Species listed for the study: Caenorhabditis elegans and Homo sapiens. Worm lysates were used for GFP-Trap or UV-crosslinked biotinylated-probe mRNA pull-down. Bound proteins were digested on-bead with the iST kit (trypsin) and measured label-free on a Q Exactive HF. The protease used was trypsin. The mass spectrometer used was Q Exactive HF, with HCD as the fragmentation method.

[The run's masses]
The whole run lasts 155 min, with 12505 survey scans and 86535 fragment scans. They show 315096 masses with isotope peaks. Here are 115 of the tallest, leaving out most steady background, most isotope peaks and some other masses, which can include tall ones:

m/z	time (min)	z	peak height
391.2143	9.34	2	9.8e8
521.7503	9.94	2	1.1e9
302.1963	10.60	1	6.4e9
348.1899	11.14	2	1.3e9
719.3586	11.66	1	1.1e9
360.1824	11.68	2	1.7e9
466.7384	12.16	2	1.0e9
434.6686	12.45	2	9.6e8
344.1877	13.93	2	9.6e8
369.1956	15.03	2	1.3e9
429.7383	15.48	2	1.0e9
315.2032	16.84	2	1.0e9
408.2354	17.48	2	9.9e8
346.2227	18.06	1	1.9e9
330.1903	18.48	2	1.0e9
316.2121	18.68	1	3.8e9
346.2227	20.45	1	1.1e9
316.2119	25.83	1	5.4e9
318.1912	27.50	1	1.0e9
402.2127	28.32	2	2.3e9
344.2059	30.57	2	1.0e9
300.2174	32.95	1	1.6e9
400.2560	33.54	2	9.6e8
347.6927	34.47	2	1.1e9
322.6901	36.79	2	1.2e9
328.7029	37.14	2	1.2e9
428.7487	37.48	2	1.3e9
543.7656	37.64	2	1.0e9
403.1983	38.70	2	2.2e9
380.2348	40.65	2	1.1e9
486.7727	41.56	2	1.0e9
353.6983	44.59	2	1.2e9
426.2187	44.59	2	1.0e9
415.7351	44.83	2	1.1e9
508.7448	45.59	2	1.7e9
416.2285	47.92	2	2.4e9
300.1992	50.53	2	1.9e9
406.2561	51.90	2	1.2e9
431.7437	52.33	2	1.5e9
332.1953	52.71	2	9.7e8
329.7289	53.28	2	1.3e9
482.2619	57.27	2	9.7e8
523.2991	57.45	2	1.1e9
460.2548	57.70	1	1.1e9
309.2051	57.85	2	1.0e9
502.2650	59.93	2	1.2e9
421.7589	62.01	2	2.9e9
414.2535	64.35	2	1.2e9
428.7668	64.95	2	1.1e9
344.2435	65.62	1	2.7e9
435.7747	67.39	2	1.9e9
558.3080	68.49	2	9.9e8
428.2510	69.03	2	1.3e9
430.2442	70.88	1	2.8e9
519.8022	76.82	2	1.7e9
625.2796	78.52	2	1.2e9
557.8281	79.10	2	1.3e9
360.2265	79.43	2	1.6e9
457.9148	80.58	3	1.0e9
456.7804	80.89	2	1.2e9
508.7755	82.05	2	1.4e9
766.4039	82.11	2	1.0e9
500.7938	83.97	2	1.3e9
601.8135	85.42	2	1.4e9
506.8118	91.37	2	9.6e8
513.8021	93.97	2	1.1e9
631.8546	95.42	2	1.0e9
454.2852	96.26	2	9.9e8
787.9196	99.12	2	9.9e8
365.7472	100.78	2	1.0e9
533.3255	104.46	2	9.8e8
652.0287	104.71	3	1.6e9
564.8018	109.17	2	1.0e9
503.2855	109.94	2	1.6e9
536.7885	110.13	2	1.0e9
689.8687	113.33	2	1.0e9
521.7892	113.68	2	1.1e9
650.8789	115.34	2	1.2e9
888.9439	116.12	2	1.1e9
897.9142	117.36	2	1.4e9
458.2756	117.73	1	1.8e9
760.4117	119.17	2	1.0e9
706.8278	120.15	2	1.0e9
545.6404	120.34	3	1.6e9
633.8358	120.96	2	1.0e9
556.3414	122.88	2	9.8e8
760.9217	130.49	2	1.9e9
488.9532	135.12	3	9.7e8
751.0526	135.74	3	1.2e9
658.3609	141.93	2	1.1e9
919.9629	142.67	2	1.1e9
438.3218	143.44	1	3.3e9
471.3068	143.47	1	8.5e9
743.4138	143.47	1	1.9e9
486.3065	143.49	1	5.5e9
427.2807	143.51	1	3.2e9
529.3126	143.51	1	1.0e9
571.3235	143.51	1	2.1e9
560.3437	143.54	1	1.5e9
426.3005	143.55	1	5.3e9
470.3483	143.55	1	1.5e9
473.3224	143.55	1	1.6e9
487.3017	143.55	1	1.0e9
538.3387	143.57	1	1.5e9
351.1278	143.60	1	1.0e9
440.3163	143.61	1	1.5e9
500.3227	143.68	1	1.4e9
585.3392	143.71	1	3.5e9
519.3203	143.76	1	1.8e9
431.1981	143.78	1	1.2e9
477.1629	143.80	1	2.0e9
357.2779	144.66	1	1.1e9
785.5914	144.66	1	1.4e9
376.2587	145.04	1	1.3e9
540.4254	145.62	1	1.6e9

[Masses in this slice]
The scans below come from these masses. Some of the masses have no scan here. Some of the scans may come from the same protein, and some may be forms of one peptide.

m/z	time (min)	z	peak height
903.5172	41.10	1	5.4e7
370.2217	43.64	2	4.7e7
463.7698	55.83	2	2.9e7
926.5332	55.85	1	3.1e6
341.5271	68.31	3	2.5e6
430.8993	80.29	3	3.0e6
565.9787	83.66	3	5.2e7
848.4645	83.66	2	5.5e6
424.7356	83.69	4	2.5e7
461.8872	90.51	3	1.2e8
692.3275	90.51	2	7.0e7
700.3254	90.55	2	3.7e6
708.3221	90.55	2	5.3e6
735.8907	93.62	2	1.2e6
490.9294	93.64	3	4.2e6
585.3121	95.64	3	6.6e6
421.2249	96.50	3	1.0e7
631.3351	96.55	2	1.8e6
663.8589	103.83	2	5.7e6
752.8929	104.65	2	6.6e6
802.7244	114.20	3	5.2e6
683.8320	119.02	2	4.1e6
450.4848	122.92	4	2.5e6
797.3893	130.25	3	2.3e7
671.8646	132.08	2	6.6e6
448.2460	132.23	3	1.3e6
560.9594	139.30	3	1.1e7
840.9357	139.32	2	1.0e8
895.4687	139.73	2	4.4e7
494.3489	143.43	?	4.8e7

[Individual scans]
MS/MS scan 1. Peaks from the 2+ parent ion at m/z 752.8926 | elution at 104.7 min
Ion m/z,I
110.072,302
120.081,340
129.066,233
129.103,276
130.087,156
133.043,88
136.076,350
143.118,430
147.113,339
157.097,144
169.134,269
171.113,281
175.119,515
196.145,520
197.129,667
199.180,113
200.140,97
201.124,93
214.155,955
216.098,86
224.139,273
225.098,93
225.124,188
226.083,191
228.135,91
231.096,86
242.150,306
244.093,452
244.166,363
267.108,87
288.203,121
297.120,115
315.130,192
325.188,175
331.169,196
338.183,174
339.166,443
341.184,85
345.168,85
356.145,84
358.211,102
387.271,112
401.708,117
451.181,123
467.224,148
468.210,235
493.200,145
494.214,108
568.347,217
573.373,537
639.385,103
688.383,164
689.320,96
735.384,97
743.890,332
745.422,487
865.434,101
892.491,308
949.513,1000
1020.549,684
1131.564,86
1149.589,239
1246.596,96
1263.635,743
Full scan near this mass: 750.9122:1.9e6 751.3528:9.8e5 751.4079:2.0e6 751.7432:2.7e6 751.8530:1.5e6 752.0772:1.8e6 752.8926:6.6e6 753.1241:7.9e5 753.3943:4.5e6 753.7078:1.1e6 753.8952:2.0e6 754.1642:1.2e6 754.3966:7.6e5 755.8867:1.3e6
Peak identities:
120.08: F immonium
129.07: int. AG
175.12: y(1)
200.14: int. IN-CO
214.16: a(2)
216.10: int. NE-CO
224.14: b(2)-H2O
225.12: b(2)-NH3
226.08: int. NE-H2O
228.14: int. IN
242.15: b(2)
244.09: int. NE
288.20: y(2)
297.12: int. NEA-H2O
315.13: int. NEA
338.18: b(3)-H2O
339.17: b(3)-NH3
387.27: y(3)
467.22: b(4)-H2O
468.21: b(4)-NH3
573.37: y(5)
743.89: precursor-H2O++
745.42: y(7)
892.49: y(8)
949.51: y(9)
1020.55: y(10)
1149.59: y(11)
1263.64: y(12)
Candidate: QINEAGFGDSVVLR
Posterior probability: 0.99
Alternatives: none

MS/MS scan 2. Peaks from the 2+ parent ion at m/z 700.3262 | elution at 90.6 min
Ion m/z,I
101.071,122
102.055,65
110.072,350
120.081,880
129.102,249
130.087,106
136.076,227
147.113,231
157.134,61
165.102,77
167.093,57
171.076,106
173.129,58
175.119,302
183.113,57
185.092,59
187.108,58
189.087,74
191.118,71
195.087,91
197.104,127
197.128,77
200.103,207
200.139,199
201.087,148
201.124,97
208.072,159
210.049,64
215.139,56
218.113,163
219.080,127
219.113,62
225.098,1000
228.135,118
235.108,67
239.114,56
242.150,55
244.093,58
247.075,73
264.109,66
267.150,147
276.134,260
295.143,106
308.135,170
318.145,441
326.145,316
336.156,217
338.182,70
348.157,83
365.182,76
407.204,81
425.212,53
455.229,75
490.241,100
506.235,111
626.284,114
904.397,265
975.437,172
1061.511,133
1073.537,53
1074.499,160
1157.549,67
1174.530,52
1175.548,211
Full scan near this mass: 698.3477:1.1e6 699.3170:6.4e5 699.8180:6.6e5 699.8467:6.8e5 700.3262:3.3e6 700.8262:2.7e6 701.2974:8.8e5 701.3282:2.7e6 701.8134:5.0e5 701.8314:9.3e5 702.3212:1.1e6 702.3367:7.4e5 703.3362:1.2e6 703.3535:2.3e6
Peak identities:
102.06: E immonium
110.07: H immonium
175.12: y(1)
197.10: a(2)
225.10: b(2)
308.14: b(3)-H2O
326.15: b(3)
338.18: int. HTV
407.20: b(4)-H2O
425.21: b(4)
490.24: y(3)
904.40: y(6)
975.44: y(7)
1074.50: y(8)
1175.55: y(9)
Candidate: SHTVAPW[Oxidation]DWER
Posterior probability: 0.30
Alternatives: SHTVAPWDW[Oxidation]ER (0.30); SHTVAP[Oxidation]WDWER (0.10)

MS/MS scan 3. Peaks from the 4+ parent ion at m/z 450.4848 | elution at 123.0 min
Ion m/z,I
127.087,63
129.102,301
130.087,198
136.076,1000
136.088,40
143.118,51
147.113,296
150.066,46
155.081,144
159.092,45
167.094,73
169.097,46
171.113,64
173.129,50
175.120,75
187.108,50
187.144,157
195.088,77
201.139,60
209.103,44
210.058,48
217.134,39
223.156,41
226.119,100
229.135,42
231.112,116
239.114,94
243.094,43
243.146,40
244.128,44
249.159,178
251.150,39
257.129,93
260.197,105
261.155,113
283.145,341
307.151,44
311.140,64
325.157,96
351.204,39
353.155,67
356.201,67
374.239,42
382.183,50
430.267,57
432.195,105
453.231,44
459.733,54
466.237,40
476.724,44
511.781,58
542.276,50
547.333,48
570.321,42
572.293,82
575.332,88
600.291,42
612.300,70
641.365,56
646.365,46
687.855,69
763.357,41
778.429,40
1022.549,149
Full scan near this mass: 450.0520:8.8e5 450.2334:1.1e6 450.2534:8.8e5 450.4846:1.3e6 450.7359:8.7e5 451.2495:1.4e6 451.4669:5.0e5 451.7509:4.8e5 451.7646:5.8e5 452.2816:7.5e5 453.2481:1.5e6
Peak identities:
129.10: y(1)-H2O
130.09: y(1)-NH3
136.08: Y immonium
147.11: y(1)
260.20: y(2)
283.15: a(2)
311.14: b(2)
353.16: int. GTGH
511.78: y(8)++
570.32: y(4)
600.29: int. PFHAF
641.37: y(5)
687.86: y(12)++
763.36: int. PFHAFY
778.43: y(6)
1022.55: y(8)
Candidate: FYLGTGHPFHAFYLK isolated at M+1
Posterior probability: 0.99
Alternatives: none

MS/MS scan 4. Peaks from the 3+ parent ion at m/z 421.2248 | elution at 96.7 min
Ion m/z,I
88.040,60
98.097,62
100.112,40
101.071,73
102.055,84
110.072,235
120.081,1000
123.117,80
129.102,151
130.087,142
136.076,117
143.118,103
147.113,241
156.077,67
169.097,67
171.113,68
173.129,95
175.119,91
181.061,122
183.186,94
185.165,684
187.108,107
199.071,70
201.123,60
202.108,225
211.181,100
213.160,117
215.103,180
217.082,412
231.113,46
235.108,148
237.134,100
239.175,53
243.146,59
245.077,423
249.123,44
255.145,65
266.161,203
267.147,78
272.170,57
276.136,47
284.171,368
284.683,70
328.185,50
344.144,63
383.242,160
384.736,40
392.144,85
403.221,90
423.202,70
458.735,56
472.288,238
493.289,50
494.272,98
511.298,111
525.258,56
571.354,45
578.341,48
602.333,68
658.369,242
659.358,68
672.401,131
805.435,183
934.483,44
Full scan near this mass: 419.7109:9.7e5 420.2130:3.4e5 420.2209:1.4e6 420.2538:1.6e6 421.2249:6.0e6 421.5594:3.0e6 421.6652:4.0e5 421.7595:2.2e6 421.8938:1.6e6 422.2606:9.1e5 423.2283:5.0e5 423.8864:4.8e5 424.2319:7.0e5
Peak identities:
88.04: D immonium
101.07: Q immonium
102.06: E immonium
110.07: H immonium
120.08: F immonium
129.10: y(1)-H2O
130.09: y(1)-NH3
147.11: y(1)
185.17: a(2)
187.11: int. VD-CO
213.16: b(2)
215.10: int. VD
217.08: int. DE-CO
237.13: int. VH
245.08: int. DE
266.16: y(2)-H2O
267.15: y(2)-NH3
276.14: int. FQ
284.17: y(2)
328.19: b(3)
344.14: int. VDE
383.24: y(3)
392.14: int. DEF
403.22: y(6)++
423.20: int. FFQ
458.74: y(7)-H2O++
493.29: y(4)-H2O
494.27: y(4)-NH3
511.30: y(4)
525.26: y(8)++
658.37: y(5)
805.44: y(6)
934.48: y(7)
Candidate: LVDEFFQVHK
Posterior probability: 0.99
Alternatives: none

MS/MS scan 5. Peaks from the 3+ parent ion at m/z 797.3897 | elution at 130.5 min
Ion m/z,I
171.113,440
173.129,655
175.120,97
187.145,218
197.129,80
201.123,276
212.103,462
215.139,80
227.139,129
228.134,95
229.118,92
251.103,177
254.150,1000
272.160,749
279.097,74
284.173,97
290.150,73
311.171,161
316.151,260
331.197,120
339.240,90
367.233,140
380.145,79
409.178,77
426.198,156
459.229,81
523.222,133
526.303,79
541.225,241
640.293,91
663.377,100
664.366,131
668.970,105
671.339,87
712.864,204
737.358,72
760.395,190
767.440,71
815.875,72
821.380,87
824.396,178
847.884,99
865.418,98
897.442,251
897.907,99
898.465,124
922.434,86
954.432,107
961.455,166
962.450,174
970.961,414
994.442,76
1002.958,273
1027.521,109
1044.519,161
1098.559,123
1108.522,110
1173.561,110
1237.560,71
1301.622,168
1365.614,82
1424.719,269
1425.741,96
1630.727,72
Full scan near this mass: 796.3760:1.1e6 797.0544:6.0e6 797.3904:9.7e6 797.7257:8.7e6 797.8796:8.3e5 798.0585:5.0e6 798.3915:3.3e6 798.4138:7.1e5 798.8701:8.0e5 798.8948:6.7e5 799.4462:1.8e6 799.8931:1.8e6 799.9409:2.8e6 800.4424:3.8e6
Peak identities:
173.13: a(2)
201.12: b(2)
284.17: y(2)
316.15: b(3)
380.15: int. DYT
526.30: y(4)
712.86: y(12)++
767.44: y(6)
897.44: y(16)-NH3++
1027.52: y(8)
1098.56: y(9)
1424.72: y(12)
Candidate: SIDYTDLSAPTQAEMIQLEHK
Posterior probability: 0.90
Alternatives: none
Likely interfering peptide: GITLPNVDDVQEFHSTINSM[Oxidation]R/3 at m/z 797.06, with b(2) 171.11, y(1) 175.12, b(3) 272.16, y(6) 737.36, y(7) 824.40, y(8) 961.46, y(9) 1108.52, y(10) 1237.56, y(11) 1365.61

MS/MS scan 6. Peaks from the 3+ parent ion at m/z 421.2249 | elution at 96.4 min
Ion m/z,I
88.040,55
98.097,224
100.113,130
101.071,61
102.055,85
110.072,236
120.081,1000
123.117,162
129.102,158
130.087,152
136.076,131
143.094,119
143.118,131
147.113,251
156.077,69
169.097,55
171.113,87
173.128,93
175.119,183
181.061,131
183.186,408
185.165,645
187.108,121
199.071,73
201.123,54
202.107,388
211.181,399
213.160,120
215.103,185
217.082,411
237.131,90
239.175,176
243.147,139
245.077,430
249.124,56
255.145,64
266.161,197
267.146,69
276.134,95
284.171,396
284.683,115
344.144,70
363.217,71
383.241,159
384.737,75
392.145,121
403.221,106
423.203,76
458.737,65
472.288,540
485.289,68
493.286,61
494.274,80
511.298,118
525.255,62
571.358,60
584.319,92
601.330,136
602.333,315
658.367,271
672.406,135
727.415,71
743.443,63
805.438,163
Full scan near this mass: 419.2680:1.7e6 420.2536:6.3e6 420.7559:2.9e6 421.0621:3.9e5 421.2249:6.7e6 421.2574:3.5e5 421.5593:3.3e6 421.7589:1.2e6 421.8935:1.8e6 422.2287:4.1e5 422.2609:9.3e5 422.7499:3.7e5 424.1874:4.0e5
The same precursor as scan 4 and at about the same time. Shared peaks include that scan's y(1), y(2), y(3), y(4), y(5), y(6), y(6)++ and y(8)++.
Peak identities:
88.04: D immonium
101.07: Q immonium
102.06: E immonium
110.07: H immonium
120.08: F immonium
129.10: y(1)-H2O
130.09: y(1)-NH3
147.11: y(1)
185.17: a(2)
213.16: b(2)
266.16: y(2)-H2O
267.15: y(2)-NH3
284.17: y(2)
344.14: int. VDE
383.24: y(3)
392.15: int. DEF
403.22: y(6)++
423.20: int. FFQ
458.74: y(7)-H2O++
493.29: y(4)-H2O
494.27: y(4)-NH3
511.30: y(4)
525.26: y(8)++
658.37: y(5)
805.44: y(6)
Candidate: LVDEFFQVHK
Posterior probability: 0.99
Alternatives: none

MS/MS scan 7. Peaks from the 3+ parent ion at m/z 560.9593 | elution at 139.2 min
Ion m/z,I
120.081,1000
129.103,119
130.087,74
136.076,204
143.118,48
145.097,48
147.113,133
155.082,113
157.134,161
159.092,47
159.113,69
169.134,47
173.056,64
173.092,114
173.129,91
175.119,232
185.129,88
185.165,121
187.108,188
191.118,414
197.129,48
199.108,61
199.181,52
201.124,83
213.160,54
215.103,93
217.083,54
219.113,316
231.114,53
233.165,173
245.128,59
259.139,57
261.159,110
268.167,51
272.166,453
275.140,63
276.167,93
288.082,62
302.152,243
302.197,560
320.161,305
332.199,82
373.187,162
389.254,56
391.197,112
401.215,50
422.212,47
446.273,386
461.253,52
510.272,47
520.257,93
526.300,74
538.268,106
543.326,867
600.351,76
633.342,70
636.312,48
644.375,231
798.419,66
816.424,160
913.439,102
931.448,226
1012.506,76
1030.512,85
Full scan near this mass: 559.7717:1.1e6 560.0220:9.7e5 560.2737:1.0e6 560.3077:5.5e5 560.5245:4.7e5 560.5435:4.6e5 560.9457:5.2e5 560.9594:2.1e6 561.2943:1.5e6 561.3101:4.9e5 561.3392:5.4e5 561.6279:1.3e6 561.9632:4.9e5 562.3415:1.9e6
Peak identities:
120.08: F immonium
145.10: int. TA-CO
155.08: int. PG
173.06: int. DG
173.09: int. TA
175.12: y(1)
185.17: int. IV-CO
187.11: int. VD-CO
191.12: a(2)
199.11: int. TP
213.16: int. IV
215.10: int. VD
217.08: int. DT
219.11: b(2)
233.17: int. FI-CO
259.14: y(2)-NH3
261.16: int. FI
268.17: int. PGI
272.17: y(5)++
276.17: y(2)
288.08: int. DGD
302.15: b(3)-H2O
320.16: b(3)
332.20: int. AFI
373.19: b(4)-H2O
389.25: y(3)
391.20: b(4)
446.27: y(4)
510.27: a(5)
520.26: b(5)-H2O
526.30: y(5)-NH3
538.27: b(5)
543.33: y(5)
633.34: b(6)-H2O
644.38: y(6)
816.42: y(8)
913.44: y(9)-H2O
931.45: y(9)
1012.51: y(10)-H2O
1030.51: y(10)
Candidate: AFTAFIVDGDTPGITR
Posterior probability: 0.99
Alternatives: none

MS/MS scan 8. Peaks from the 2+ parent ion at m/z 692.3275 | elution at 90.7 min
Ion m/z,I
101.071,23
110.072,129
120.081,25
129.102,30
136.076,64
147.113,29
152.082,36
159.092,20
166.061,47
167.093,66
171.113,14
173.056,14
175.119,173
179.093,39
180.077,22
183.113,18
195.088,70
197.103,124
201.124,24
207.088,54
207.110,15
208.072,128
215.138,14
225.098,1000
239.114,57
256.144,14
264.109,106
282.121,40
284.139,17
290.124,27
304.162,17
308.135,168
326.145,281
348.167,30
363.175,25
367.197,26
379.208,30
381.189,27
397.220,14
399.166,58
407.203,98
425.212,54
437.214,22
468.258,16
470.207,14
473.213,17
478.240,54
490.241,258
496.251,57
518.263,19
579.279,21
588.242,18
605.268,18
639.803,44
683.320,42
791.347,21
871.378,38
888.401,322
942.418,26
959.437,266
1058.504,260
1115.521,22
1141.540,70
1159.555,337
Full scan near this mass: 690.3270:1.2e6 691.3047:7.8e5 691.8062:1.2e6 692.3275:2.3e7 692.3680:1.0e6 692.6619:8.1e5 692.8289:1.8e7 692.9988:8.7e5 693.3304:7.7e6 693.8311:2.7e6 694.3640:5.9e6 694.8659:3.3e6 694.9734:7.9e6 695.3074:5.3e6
Peak identities:
110.07: H immonium
159.09: W immonium
171.11: int. VA
175.12: y(1)
183.11: int. TV-H2O
197.10: a(2)
201.12: int. TV
207.09: b(2)-H2O
225.10: b(2)
239.11: int. HT
256.14: int. PW-CO
284.14: int. PW
304.16: y(2)
308.14: b(3)-H2O
326.15: b(3)
381.19: b(7)-H2O++
397.22: a(4)
399.17: int. PWD
407.20: b(4)-H2O
425.21: b(4)
468.26: a(5)
473.21: y(3)-NH3
478.24: b(5)-H2O
490.24: y(3)
496.25: b(5)
588.24: y(4)-NH3
605.27: y(4)
639.80: y(10)-H2O++
683.32: precursor-H2O++
791.35: y(5)
871.38: y(6)-NH3
888.40: y(6)
942.42: y(7)-NH3
959.44: y(7)
1058.50: y(8)
1141.54: y(9)-H2O
1159.56: y(9)
Candidate: SHTVAPWDWER
Posterior probability: 0.99
Alternatives: none

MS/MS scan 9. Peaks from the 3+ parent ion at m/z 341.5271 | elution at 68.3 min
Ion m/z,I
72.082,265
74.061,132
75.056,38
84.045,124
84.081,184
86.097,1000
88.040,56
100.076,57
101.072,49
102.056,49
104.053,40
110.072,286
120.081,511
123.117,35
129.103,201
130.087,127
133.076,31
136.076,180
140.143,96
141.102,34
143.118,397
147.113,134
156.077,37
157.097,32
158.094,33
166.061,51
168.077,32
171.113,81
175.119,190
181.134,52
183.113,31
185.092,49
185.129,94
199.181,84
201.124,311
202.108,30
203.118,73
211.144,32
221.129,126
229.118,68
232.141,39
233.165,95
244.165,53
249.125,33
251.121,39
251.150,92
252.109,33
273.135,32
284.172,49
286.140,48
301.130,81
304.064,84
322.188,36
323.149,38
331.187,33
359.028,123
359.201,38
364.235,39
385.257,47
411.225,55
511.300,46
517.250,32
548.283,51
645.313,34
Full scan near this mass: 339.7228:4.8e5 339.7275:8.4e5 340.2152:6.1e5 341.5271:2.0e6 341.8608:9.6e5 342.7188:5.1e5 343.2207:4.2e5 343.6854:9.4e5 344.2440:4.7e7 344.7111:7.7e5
Peak identities:
74.06: y(1)++
84.08: K-NH3 immonium
86.10: L/I immonium
110.07: H immonium
120.08: F immonium
129.10: y(1)-H2O
130.09: y(1)-NH3
136.08: Y immonium
147.11: y(1)
221.13: a(2)
249.13: b(2)
251.15: int. LH
273.14: int. HY-CO
301.13: int. HY
322.19: y(5)-H2O++
331.19: y(5)++
364.24: int. LLH
411.23: y(3)
548.28: y(4)
Candidate: TFLLHYTK
Posterior probability: 0.98
Alternatives: none

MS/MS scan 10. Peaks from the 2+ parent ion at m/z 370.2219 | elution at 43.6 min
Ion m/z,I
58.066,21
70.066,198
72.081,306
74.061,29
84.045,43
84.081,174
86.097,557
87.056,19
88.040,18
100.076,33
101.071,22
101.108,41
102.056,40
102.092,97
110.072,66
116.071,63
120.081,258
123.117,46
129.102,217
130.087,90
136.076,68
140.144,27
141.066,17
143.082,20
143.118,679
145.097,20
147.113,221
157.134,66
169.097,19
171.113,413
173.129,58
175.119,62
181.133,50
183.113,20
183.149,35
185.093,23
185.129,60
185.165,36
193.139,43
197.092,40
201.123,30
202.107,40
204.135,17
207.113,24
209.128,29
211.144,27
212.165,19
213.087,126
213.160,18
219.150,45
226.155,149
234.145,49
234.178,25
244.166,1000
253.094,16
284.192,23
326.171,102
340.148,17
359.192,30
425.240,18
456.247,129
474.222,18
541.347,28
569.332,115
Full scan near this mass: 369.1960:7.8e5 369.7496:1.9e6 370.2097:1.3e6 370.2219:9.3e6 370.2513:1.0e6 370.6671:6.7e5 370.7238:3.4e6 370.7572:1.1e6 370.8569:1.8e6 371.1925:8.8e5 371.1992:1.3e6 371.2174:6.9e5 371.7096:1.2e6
Peak identities:
70.07: P immonium
84.08: K-NH3 immonium
86.10: L/I immonium
88.04: D immonium
101.11: K immonium
129.10: y(1)-H2O
130.09: y(1)-NH3
143.12: a(2)
147.11: y(1)
171.11: b(2)
183.15: int. LP-CO
185.09: int. PD-CO
211.14: int. LP
213.09: int. PD
226.16: y(2)-H2O
244.17: y(2)
326.17: int. LPD
359.19: y(3)
456.25: y(4)
569.33: y(5)
Candidate: IGLPDPK
Posterior probability: 0.75
Alternatives: none

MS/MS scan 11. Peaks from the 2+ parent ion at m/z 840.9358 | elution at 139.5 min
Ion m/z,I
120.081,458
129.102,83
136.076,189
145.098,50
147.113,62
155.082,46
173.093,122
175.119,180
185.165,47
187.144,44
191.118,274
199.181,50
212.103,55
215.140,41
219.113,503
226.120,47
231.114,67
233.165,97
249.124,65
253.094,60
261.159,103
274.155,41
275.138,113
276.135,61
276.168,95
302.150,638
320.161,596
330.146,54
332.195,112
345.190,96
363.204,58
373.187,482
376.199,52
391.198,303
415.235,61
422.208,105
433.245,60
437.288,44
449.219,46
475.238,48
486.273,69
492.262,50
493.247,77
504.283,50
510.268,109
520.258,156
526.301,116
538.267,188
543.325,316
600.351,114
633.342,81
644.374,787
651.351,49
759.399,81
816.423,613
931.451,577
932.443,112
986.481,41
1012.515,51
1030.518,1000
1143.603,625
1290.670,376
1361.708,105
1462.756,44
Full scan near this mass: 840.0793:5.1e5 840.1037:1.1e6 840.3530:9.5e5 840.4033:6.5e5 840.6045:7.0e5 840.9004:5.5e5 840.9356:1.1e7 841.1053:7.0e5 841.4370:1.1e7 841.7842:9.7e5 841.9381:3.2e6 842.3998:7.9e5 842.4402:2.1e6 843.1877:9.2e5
The same neutral mass as scan 7, at another charge and at about the same time. Recurring here: that scan's b(5), y(1), y(2), y(5), y(6), y(8), y(9) and y(10).
Peak identities:
120.08: F immonium
145.10: int. TA-CO
155.08: int. PG
173.09: int. TA
175.12: y(1)
187.14: int. IT-CO
191.12: a(2)
215.14: int. IT
219.11: b(2)
231.11: int. FT-H2O
233.17: int. FI-CO
249.12: int. FT
261.16: int. FI
276.17: y(2)
302.15: b(3)-H2O
320.16: b(3)
332.20: int. AFI
363.20: a(4)
373.19: b(4)-H2O
391.20: b(4)
433.25: int. TAFI
510.27: a(5)
520.26: b(5)-H2O
526.30: y(5)-NH3
538.27: b(5)
543.33: y(5)
633.34: b(6)-H2O
644.37: y(6)
651.35: b(6)
759.40: y(7)
816.42: y(8)
931.45: y(9)
1012.52: y(10)-H2O
1030.52: y(10)
1143.60: y(11)
1290.67: y(12)
1361.71: y(13)
1462.76: y(14)
Candidate: AFTAFIVDGDTPGITR
Posterior probability: 0.99
Alternatives: none

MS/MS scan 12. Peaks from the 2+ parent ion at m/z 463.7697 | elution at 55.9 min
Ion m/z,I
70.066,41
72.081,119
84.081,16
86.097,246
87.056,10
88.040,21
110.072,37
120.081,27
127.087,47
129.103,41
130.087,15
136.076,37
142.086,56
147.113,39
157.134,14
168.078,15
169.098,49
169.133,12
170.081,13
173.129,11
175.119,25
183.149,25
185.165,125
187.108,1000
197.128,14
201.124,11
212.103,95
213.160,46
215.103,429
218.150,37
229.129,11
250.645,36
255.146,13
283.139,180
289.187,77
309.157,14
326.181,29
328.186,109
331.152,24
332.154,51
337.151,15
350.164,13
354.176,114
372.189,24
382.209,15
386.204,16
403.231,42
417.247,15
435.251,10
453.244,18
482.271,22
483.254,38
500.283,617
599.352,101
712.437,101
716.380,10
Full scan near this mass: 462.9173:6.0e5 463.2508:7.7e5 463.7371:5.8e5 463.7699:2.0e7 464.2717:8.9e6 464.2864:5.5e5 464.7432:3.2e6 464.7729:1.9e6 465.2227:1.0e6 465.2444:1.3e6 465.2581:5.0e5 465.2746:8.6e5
Peak identities:
70.07: P immonium
72.08: V immonium
84.08: K-NH3 immonium
86.10: L/I immonium
87.06: N immonium
88.04: a(1)
129.10: y(1)-H2O
130.09: y(1)-NH3
147.11: y(1)
169.13: int. VP-CO
185.17: int. VL-CO
187.11: a(2)
197.13: int. VP
201.12: y(2)-NH3
212.10: int. PN
213.16: int. VL
215.10: b(2)
218.15: y(2)
250.65: y(5)++
283.14: int. PNA
289.19: y(3)
328.19: b(3)
354.18: int. PNAA
382.21: int. VPNA
386.20: y(4)-NH3
403.23: y(4)
483.25: y(5)-NH3
500.28: y(5)
599.35: y(6)
712.44: y(7)
Candidate: DVLVPNAAK
Posterior probability: 0.99
Alternatives: none

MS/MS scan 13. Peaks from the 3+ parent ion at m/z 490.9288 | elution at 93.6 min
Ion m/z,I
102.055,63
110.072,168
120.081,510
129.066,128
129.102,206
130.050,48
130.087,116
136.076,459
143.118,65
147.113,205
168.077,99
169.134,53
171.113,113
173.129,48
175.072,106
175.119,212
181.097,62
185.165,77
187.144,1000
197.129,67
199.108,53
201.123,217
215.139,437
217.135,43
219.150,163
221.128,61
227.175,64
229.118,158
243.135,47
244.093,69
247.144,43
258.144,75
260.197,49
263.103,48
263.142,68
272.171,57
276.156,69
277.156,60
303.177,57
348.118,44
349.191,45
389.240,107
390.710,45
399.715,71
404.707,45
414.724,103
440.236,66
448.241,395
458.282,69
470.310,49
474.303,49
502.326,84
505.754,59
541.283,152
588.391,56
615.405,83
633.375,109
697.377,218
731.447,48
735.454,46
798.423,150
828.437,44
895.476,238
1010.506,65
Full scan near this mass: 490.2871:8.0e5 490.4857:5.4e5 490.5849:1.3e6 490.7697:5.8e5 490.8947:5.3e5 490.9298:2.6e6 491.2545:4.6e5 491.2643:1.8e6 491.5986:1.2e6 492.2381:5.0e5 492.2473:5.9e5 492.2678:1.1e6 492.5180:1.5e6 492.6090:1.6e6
Peak identities:
110.07: H immonium
120.08: F immonium
171.11: int. PT-CO
173.13: int. VT-CO
175.12: y(1)
181.10: int. PT-H2O
187.14: a(2)
197.13: b(2)-H2O
199.11: int. PT
201.12: int. VT
215.14: b(2)
219.15: int. VF-CO
247.14: int. VF
258.14: int. TGV
263.10: int. FD
303.18: y(2)
349.19: y(6)++
390.71: y(7)-H2O++
399.72: y(7)++
440.24: y(3)
448.24: y(8)++
505.75: y(9)++
541.28: y(4)
697.38: y(6)
798.42: y(7)
895.48: y(8)
1010.51: y(9)
Candidate: TLVFDPTGVTHQR
Posterior probability: 0.99
Alternatives: none

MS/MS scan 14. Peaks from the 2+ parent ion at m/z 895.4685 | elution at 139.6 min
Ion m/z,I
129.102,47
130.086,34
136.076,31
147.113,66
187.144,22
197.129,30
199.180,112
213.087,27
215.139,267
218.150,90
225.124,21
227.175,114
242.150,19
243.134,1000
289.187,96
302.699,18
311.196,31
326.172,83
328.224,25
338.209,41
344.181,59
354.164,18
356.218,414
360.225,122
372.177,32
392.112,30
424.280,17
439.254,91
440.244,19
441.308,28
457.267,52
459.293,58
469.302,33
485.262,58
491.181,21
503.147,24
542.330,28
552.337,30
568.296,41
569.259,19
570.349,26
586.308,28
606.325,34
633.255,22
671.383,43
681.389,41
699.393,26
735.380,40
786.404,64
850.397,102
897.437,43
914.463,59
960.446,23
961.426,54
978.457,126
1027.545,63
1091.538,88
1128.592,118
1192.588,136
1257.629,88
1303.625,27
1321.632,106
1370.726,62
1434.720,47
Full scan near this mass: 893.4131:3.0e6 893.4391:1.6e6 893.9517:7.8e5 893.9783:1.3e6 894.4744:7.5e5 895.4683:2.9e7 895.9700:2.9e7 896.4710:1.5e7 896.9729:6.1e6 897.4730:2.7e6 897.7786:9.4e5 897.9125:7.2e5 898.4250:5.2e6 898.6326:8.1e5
Peak identities:
129.10: y(1)-H2O
130.09: y(1)-NH3
147.11: y(1)
199.18: int. IL-CO
215.14: a(2)
218.15: y(2)
225.12: b(2)-H2O
227.18: int. IL
242.15: int. LQ
243.13: b(2)
289.19: y(3)
326.17: int. LET-H2O
328.22: a(3)
338.21: b(3)-H2O
344.18: int. LET
356.22: b(3)
360.23: y(4)
392.11: int. DEM[Oxidation]
441.31: a(4)
457.27: int. ILET
459.29: y(5)
469.30: b(4)
485.26: int. EILE
491.18: int. DEM[Oxidation]V
542.33: y(6)-CH4SO
606.33: y(6)
699.39: b(6)
786.40: y(8)-CH4SO
850.40: y(8)
914.46: y(9)-CH4SO
960.45: y(9)-H2O
961.43: y(9)-NH3
978.46: y(9)
1027.55: y(10)-CH4SO
1091.54: y(10)
1128.59: y(11)-CH4SO
1192.59: y(11)
1257.63: y(12)-CH4SO
1303.63: y(12)-H2O
1321.63: y(12)
1370.73: y(13)-CH4SO
1434.72: y(13)
Candidate: LEILETLQDEM[Oxidation]VAAAK
Posterior probability: 0.99
Alternatives: none

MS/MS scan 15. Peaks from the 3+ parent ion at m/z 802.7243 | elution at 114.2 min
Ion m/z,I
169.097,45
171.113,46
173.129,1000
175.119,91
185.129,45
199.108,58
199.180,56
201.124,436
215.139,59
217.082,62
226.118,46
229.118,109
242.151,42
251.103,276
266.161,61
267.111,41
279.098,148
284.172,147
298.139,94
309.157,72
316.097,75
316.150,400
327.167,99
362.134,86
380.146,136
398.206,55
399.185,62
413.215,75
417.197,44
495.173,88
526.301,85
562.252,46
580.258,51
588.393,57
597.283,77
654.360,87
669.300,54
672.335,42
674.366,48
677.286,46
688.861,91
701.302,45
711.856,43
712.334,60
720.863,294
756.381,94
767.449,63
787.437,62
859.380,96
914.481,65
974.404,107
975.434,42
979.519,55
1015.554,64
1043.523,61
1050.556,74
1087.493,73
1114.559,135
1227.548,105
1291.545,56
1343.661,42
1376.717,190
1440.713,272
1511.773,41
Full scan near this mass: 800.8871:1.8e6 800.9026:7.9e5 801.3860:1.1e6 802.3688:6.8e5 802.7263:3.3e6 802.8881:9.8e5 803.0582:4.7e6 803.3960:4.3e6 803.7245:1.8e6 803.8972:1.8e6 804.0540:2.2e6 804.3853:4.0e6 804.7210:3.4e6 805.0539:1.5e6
Against scan 5, this peptide measures about 16.00 Da heavier. Recurring here: scan 5's b(2), b(3), y(2), y(4) and y(6). Moved by the same mass, divided by the ion's charge: that scan's y(8) to 1043.52, y(9) to 1114.56, y(12) to 1440.71, y(12)++ to 720.86.
Peak identities:
169.10: int. AP
171.11: int. PT-CO
173.13: a(2)
199.11: int. PT
201.12: b(2)
217.08: int. TD
229.12: int. ID
242.15: int. IQ
251.10: int. DY-CO
266.16: y(2)-H2O
267.11: int. EH
279.10: int. DY
284.17: y(2)
298.14: b(3)-H2O
309.16: int. PTQ-H2O
316.15: b(3)
327.17: int. PTQ
362.13: int. DYT-H2O
380.15: int. DYT
398.21: int. APTQ
413.22: y(3)
417.20: int. TDLS
495.17: int. DYTD
526.30: y(4)
562.25: b(5)-H2O
580.26: b(5)
654.36: y(5)
672.34: y(11)++
677.29: b(6)-H2O
688.86: y(12)-CH4SO++
711.86: y(12)-H2O++
720.86: y(12)++
756.38: y(13)++
767.45: y(6)
914.48: y(7)
979.52: y(8)-CH4SO
1043.52: y(8)
1050.56: y(9)-CH4SO
1114.56: y(9)
1343.66: y(11)
1376.72: y(12)-CH4SO
1440.71: y(12)
1511.77: y(13)
Candidate: SIDYTDLSAPTQAEM[Oxidation]IQLEHK
Posterior probability: 0.99
Alternatives: none

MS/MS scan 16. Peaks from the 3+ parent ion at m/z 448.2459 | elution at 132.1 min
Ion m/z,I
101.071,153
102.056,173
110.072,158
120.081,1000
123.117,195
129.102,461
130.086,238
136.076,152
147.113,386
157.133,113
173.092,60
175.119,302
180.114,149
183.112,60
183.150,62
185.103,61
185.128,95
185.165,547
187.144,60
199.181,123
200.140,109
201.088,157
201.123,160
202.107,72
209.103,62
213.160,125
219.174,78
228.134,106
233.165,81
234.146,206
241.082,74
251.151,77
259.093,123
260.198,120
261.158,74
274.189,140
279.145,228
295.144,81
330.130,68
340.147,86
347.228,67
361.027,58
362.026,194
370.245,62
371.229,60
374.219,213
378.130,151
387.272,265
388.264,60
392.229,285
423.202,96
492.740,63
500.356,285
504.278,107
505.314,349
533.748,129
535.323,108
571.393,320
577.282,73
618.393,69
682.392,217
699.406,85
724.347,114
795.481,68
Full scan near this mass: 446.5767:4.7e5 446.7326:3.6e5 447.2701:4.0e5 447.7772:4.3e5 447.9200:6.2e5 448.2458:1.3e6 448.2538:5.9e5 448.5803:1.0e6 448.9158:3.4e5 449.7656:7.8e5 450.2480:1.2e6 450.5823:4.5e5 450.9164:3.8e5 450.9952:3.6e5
Peak identities:
102.06: a(1)
173.09: a(2)
175.12: y(1)
201.09: b(2)
274.19: y(2)
370.25: y(3)-NH3
387.27: y(3)
500.36: y(4)
571.39: y(5)
Candidate: EAAEEEIALLVR
Posterior probability: 0.99
Alternatives: none

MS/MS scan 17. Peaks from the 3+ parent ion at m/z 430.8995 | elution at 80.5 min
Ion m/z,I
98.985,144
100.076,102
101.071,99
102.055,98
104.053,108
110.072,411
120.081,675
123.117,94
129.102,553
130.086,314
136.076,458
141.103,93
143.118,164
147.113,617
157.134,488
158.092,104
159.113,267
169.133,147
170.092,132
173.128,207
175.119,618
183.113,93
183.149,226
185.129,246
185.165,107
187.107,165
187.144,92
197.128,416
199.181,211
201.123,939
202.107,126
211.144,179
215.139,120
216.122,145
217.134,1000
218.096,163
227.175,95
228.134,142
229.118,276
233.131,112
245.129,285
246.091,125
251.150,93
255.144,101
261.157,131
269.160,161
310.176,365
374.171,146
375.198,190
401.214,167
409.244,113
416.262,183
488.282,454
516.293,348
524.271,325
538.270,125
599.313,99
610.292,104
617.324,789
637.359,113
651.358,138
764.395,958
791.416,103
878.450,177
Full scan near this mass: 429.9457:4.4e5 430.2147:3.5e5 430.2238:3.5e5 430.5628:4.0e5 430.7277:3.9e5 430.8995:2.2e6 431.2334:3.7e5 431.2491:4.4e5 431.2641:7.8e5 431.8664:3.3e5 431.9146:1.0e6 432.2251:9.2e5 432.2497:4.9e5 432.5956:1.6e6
Peak identities:
101.07: Q immonium
110.07: H immonium
157.13: a(2)
185.13: b(2)
251.15: y(2)-H2O
269.16: y(2)
791.42: y(7)
878.45: y(8)
Candidate: LADISSGQHLHI
Posterior probability: 0.90
Alternatives: none

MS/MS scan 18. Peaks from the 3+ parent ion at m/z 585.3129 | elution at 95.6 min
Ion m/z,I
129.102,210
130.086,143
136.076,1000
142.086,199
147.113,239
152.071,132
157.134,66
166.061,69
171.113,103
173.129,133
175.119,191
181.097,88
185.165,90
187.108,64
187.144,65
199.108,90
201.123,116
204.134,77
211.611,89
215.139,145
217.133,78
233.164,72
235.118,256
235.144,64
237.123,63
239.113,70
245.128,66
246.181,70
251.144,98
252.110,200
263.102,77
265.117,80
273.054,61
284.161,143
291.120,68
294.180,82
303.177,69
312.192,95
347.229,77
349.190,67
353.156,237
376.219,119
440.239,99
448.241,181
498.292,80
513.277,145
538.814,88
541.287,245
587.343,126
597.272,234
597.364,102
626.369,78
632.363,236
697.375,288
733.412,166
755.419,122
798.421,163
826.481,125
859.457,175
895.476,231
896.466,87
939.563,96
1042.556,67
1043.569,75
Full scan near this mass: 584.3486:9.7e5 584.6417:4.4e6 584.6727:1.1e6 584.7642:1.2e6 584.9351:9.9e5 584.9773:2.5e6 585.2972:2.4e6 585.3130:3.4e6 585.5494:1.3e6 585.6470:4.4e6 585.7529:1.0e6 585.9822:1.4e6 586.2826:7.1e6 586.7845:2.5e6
Compared with scan 13, this peptide measures about 283.15 Da heavier. Shared peaks include that scan's y(2), y(3), y(4), y(6), y(6)++, y(7), y(8) and y(8)++. Shifted by that mass: scan 13's b(2) to 498.29 (b(4) here).
Peak identities:
175.12: y(1)
284.16: b(2)
294.18: int. PTL-H2O
303.18: y(2)
312.19: int. PTL
349.19: y(6)++
440.24: y(3)
448.24: y(8)++
498.29: b(4)
541.29: y(4)
597.36: b(5)
697.38: y(6)
798.42: y(7)
859.46: b(7)
895.48: y(8)
Candidate: K[Carboxymethyl]PTLVFDPTGVTHQR
Posterior probability: 0.70
Alternatives: none

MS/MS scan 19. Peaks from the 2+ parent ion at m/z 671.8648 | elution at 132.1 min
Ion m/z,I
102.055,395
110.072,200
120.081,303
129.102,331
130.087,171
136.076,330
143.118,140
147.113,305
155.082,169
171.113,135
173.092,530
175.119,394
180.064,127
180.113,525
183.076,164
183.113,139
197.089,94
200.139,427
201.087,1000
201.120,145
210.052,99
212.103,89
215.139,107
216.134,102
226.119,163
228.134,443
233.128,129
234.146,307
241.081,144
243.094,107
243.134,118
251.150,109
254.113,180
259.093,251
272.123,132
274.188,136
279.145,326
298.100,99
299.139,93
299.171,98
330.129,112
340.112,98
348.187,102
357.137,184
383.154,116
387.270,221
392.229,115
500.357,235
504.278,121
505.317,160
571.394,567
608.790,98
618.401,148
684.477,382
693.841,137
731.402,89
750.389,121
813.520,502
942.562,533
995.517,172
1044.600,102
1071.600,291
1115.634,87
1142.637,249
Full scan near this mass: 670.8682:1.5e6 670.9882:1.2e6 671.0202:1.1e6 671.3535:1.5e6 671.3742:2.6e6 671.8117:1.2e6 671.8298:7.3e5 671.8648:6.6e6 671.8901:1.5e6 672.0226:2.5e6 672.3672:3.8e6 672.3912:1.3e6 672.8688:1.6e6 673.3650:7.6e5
Same neutral mass as scan 16, in a different charge state and at about the same time. Shared peaks include that scan's b(2), y(1), y(2), y(3), y(4) and y(5).
Peak identities:
102.06: a(1)
173.09: a(2)
175.12: y(1)
183.08: b(2)-H2O
201.09: b(2)
215.14: int. EI-CO
241.08: int. EE-H2O
243.13: int. EI
254.11: b(3)-H2O
259.09: int. EE
272.12: b(3)
274.19: y(2)
330.13: int. AEE
383.15: b(4)-H2O
387.27: y(3)
500.36: y(4)
571.39: y(5)
684.48: y(6)
813.52: y(7)
942.56: y(8)
1071.60: y(9)
1142.64: y(10)
Candidate: EAAEEEIALLVR
Posterior probability: 0.99
Alternatives: none

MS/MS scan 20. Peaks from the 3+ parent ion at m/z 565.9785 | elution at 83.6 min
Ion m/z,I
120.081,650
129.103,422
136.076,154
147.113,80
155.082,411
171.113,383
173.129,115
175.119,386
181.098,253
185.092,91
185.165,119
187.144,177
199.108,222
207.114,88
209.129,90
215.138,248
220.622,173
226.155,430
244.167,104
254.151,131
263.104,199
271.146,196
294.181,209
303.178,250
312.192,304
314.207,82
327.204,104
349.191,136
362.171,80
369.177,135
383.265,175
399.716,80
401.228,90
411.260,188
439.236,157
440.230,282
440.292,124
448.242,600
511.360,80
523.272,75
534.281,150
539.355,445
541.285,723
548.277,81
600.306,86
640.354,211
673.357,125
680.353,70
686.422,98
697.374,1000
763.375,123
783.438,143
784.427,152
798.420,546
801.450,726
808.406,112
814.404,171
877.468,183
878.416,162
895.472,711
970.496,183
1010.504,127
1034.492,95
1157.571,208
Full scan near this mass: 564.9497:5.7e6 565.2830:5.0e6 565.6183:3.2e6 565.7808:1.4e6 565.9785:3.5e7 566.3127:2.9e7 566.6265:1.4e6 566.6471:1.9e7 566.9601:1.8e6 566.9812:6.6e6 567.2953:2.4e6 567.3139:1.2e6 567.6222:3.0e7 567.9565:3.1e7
Relative to scan 13, this peptide measures about 225.15 Da heavier. Shared peaks include that scan's y(4), y(6), y(6)++, y(7), y(7)++, y(8), y(8)++ and y(9). Moved by the same mass: that scan's b(2) to 440.29 (b(4) here).
Peak identities:
120.08: F immonium
171.11: int. PT-CO
175.12: y(1)
181.10: int. PT-H2O
187.14: int. TL-CO
199.11: int. PT
209.13: b(2)-NH3
215.14: int. TL
220.62: y(3)++
226.16: b(2)
263.10: int. FD
271.15: y(4)++
294.18: int. PTL-H2O
303.18: y(2)
312.19: int. PTL
314.21: int. TLV
327.20: b(3)
349.19: y(6)++
362.17: int. VFD
399.72: y(7)++
401.23: b(7)++
411.26: int. PTLV
439.24: y(8)-H2O++
440.29: b(4)
448.24: y(8)++
511.36: a(5)
523.27: y(4)-H2O
539.36: b(5)
541.29: y(4)
640.35: y(5)
673.36: int. PTLVFD
680.35: y(6)-NH3
686.42: b(6)
697.37: y(6)
783.44: b(7)-H2O
798.42: y(7)
801.45: b(7)
877.47: y(8)-H2O
895.47: y(8)
1010.50: y(9)
1157.57: y(10)
Candidate: KPTLVFDPTGVTHQR
Posterior probability: 0.99
Alternatives: none

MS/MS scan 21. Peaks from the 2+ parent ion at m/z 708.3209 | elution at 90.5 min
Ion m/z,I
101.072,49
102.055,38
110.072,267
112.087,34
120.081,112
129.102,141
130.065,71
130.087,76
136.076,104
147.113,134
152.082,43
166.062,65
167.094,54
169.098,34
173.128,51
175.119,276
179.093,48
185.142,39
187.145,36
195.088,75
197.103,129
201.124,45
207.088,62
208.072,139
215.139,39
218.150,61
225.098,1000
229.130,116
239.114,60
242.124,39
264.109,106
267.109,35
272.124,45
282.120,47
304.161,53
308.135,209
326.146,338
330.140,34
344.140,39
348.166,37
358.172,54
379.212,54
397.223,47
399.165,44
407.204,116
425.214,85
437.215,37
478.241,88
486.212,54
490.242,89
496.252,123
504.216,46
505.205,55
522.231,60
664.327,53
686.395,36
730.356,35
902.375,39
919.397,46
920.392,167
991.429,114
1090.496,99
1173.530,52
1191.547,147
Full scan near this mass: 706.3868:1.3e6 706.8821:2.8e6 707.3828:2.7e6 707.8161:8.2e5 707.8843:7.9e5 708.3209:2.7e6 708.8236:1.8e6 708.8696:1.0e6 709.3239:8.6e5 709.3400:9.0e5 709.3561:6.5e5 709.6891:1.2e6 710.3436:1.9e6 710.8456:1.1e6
Against scan 8, the neutral mass is about 31.99 Da heavier. The peaks in common include scan 8's b(2), b(3), b(4), b(5), y(1) and y(2). Shifted by that mass: scan 8's y(3) to 522.23, y(6) to 920.39, y(7) to 991.43, y(8) to 1090.50, y(9) to 1191.55.
Peak identities:
102.06: E immonium
110.07: H immonium
112.09: R-NH3 immonium
169.10: int. AP
173.13: int. TV-CO
175.12: y(1)
197.10: a(2)
201.12: int. TV
207.09: b(2)-H2O
225.10: b(2)
239.11: int. HT
304.16: y(2)
308.14: b(3)-H2O
326.15: b(3)
397.22: a(4)
399.17: int. PWD
407.20: b(4)-H2O
425.21: b(4)
478.24: b(5)-H2O
496.25: b(5)
504.22: y(3)-H2O
505.21: y(3)-NH3
522.23: y(3)
902.38: y(6)-H2O
920.39: y(6)
991.43: y(7)
1090.50: y(8)
1173.53: y(9)-H2O
1191.55: y(9)
Candidate: SHTVAPWDW[Dioxidation]ER
Posterior probability: 0.80
Alternatives: SHTVAPW[Dioxidation]DWER (0.10)

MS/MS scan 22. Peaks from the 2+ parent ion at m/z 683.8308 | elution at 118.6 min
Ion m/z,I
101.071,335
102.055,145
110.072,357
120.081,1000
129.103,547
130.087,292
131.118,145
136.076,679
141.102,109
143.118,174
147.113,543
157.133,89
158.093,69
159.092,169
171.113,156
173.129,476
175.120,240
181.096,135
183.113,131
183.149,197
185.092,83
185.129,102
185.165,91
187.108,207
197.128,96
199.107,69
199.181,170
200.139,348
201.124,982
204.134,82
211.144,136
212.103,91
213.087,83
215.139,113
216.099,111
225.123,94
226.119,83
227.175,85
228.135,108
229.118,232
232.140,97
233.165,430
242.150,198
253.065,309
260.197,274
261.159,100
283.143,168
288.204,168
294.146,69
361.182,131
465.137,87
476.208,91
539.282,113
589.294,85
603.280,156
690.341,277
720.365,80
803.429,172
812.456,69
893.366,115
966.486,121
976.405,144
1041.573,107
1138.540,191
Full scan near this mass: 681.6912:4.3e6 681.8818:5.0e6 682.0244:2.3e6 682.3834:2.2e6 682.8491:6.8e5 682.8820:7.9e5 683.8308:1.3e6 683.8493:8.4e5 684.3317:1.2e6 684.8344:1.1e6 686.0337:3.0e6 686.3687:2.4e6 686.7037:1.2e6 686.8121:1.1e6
Peak identities:
102.06: E immonium
136.08: Y immonium
158.09: y(1)-NH3
175.12: y(1)
201.12: a(2)
229.12: b(2)
232.14: y(2)
361.18: y(3)
476.21: y(4)
589.29: y(5)
690.34: y(6)
803.43: y(7)
966.49: y(8)
1138.54: y(10)
Candidate: DIGDYLTIDEGR
Posterior probability: 0.99
Alternatives: none

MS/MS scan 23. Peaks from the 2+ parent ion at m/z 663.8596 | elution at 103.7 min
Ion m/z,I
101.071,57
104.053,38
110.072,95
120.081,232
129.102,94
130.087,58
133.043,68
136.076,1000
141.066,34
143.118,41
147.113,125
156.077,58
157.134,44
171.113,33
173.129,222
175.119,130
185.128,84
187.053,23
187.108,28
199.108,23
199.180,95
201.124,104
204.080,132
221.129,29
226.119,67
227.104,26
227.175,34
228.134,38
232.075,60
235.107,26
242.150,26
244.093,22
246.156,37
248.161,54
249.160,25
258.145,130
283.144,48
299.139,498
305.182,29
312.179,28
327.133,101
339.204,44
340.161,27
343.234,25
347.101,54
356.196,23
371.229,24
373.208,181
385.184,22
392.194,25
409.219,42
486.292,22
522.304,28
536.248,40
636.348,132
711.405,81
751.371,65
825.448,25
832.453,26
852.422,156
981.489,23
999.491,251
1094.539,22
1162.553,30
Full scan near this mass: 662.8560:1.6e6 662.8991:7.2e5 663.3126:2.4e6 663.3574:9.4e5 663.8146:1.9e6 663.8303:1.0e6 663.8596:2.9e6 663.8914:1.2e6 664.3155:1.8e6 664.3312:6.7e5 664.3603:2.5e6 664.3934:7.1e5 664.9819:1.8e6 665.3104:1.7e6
Peak identities:
101.07: Q immonium
104.05: M immonium
129.10: y(1)-H2O
130.09: y(1)-NH3
147.11: y(1)
173.13: a(2)
201.12: b(2)
258.15: b(3)
343.23: a(4)
371.23: b(4)
373.21: y(3)
486.29: y(4)
711.41: y(6)
825.45: y(7)
Candidate: SLGLMNPQIPEK
Posterior probability: 0.99
Alternatives: none

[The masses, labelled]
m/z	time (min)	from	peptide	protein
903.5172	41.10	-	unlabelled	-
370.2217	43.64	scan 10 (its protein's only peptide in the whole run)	IGLPDPK (uncertain)	C34F6.9, if the peptide is right (rests on one peptide)
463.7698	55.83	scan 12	DVLVPNAAK	acdh-10
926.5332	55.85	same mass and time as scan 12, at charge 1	DVLVPNAAK	acdh-10
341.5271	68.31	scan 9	TFLLHYTK	xpo-3
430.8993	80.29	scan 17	LADISSGQHLHI	vha-7
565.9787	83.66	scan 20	KPTLVFDPTGVTHQR	Cytochrome c oxidase subunit 4 (P90860)
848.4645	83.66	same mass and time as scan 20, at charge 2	KPTLVFDPTGVTHQR	Cytochrome c oxidase subunit 4 (P90860)
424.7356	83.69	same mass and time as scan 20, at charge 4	KPTLVFDPTGVTHQR	Cytochrome c oxidase subunit 4 (P90860)
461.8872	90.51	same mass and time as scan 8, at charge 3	SHTVAPWDWER	Cytochrome c oxidase subunit 4 (P90860)
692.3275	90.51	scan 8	SHTVAPWDWER	Cytochrome c oxidase subunit 4 (P90860)
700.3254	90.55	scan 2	SHTVAPW[Oxidation]DWER (only a guess)	Cytochrome c oxidase subunit 4 (P90860), if the peptide is right
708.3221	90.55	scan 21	SHTVAPWDW[Dioxidation]ER (site uncertain)	Cytochrome c oxidase subunit 4 (P90860)
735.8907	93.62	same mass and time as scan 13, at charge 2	TLVFDPTGVTHQR	Cytochrome c oxidase subunit 4 (P90860)
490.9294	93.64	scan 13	TLVFDPTGVTHQR	Cytochrome c oxidase subunit 4 (P90860)
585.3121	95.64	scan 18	K[Carboxymethyl]PTLVFDPTGVTHQR (uncertain)	Cytochrome c oxidase subunit 4 (P90860), if the peptide is right
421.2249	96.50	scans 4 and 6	LVDEFFQVHK	vha-7
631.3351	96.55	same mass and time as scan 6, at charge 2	LVDEFFQVHK	vha-7
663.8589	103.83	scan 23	SLGLMNPQIPEK	acdh-10
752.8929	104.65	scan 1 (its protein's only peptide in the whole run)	QINEAGFGDSVVLR	rig-3 (rests on one peptide)
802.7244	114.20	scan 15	SIDYTDLSAPTQAEM[Oxidation]IQLEHK	vha-7
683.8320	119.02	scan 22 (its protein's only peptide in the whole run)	DIGDYLTIDEGR	myrf-1 (rests on one peptide)
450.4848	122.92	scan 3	FYLGTGHPFHAFYLK isolated at M+1	vha-7
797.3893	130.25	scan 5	SIDYTDLSAPTQAEMIQLEHK	vha-7
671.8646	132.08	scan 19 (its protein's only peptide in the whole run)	EAAEEEIALLVR	DM2 domain-containing protein (Q22749) (rests on one peptide)
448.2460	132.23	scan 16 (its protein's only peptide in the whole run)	EAAEEEIALLVR	DM2 domain-containing protein (Q22749) (rests on one peptide)
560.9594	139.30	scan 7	AFTAFIVDGDTPGITR	acdh-10
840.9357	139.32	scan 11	AFTAFIVDGDTPGITR	acdh-10
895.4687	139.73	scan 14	LEILETLQDEM[Oxidation]VAAAK	Cytochrome c oxidase subunit 4 (P90860)
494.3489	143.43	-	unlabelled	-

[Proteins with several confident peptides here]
- Scans 3, 4, 5, 6, 15 and 17: 4 peptides of V-type proton ATPase 116 kDa subunit a 4 (vha-7, B2MZD0). These scans cover residues 371-391, 425-434, 1169-1183 and 1199-1210 of its 1210 residues.
- Scans 7, 11, 12 and 23: 3 peptides of Probable medium-chain specific acyl-CoA dehydrogenase 10, mitochondrial (acdh-10, Q22347). These scans cover residues 48-56, 73-84 and 208-223 of its 417 residues.
- Scans 8, 13, 14, 20 and 21: 4 peptides of Cytochrome c oxidase subunit 4 (CELE_F36A2.7, P90860). These scans cover residues 114-124 and 132-162 of its 167 residues. Scans 2 and 18 may belong here too.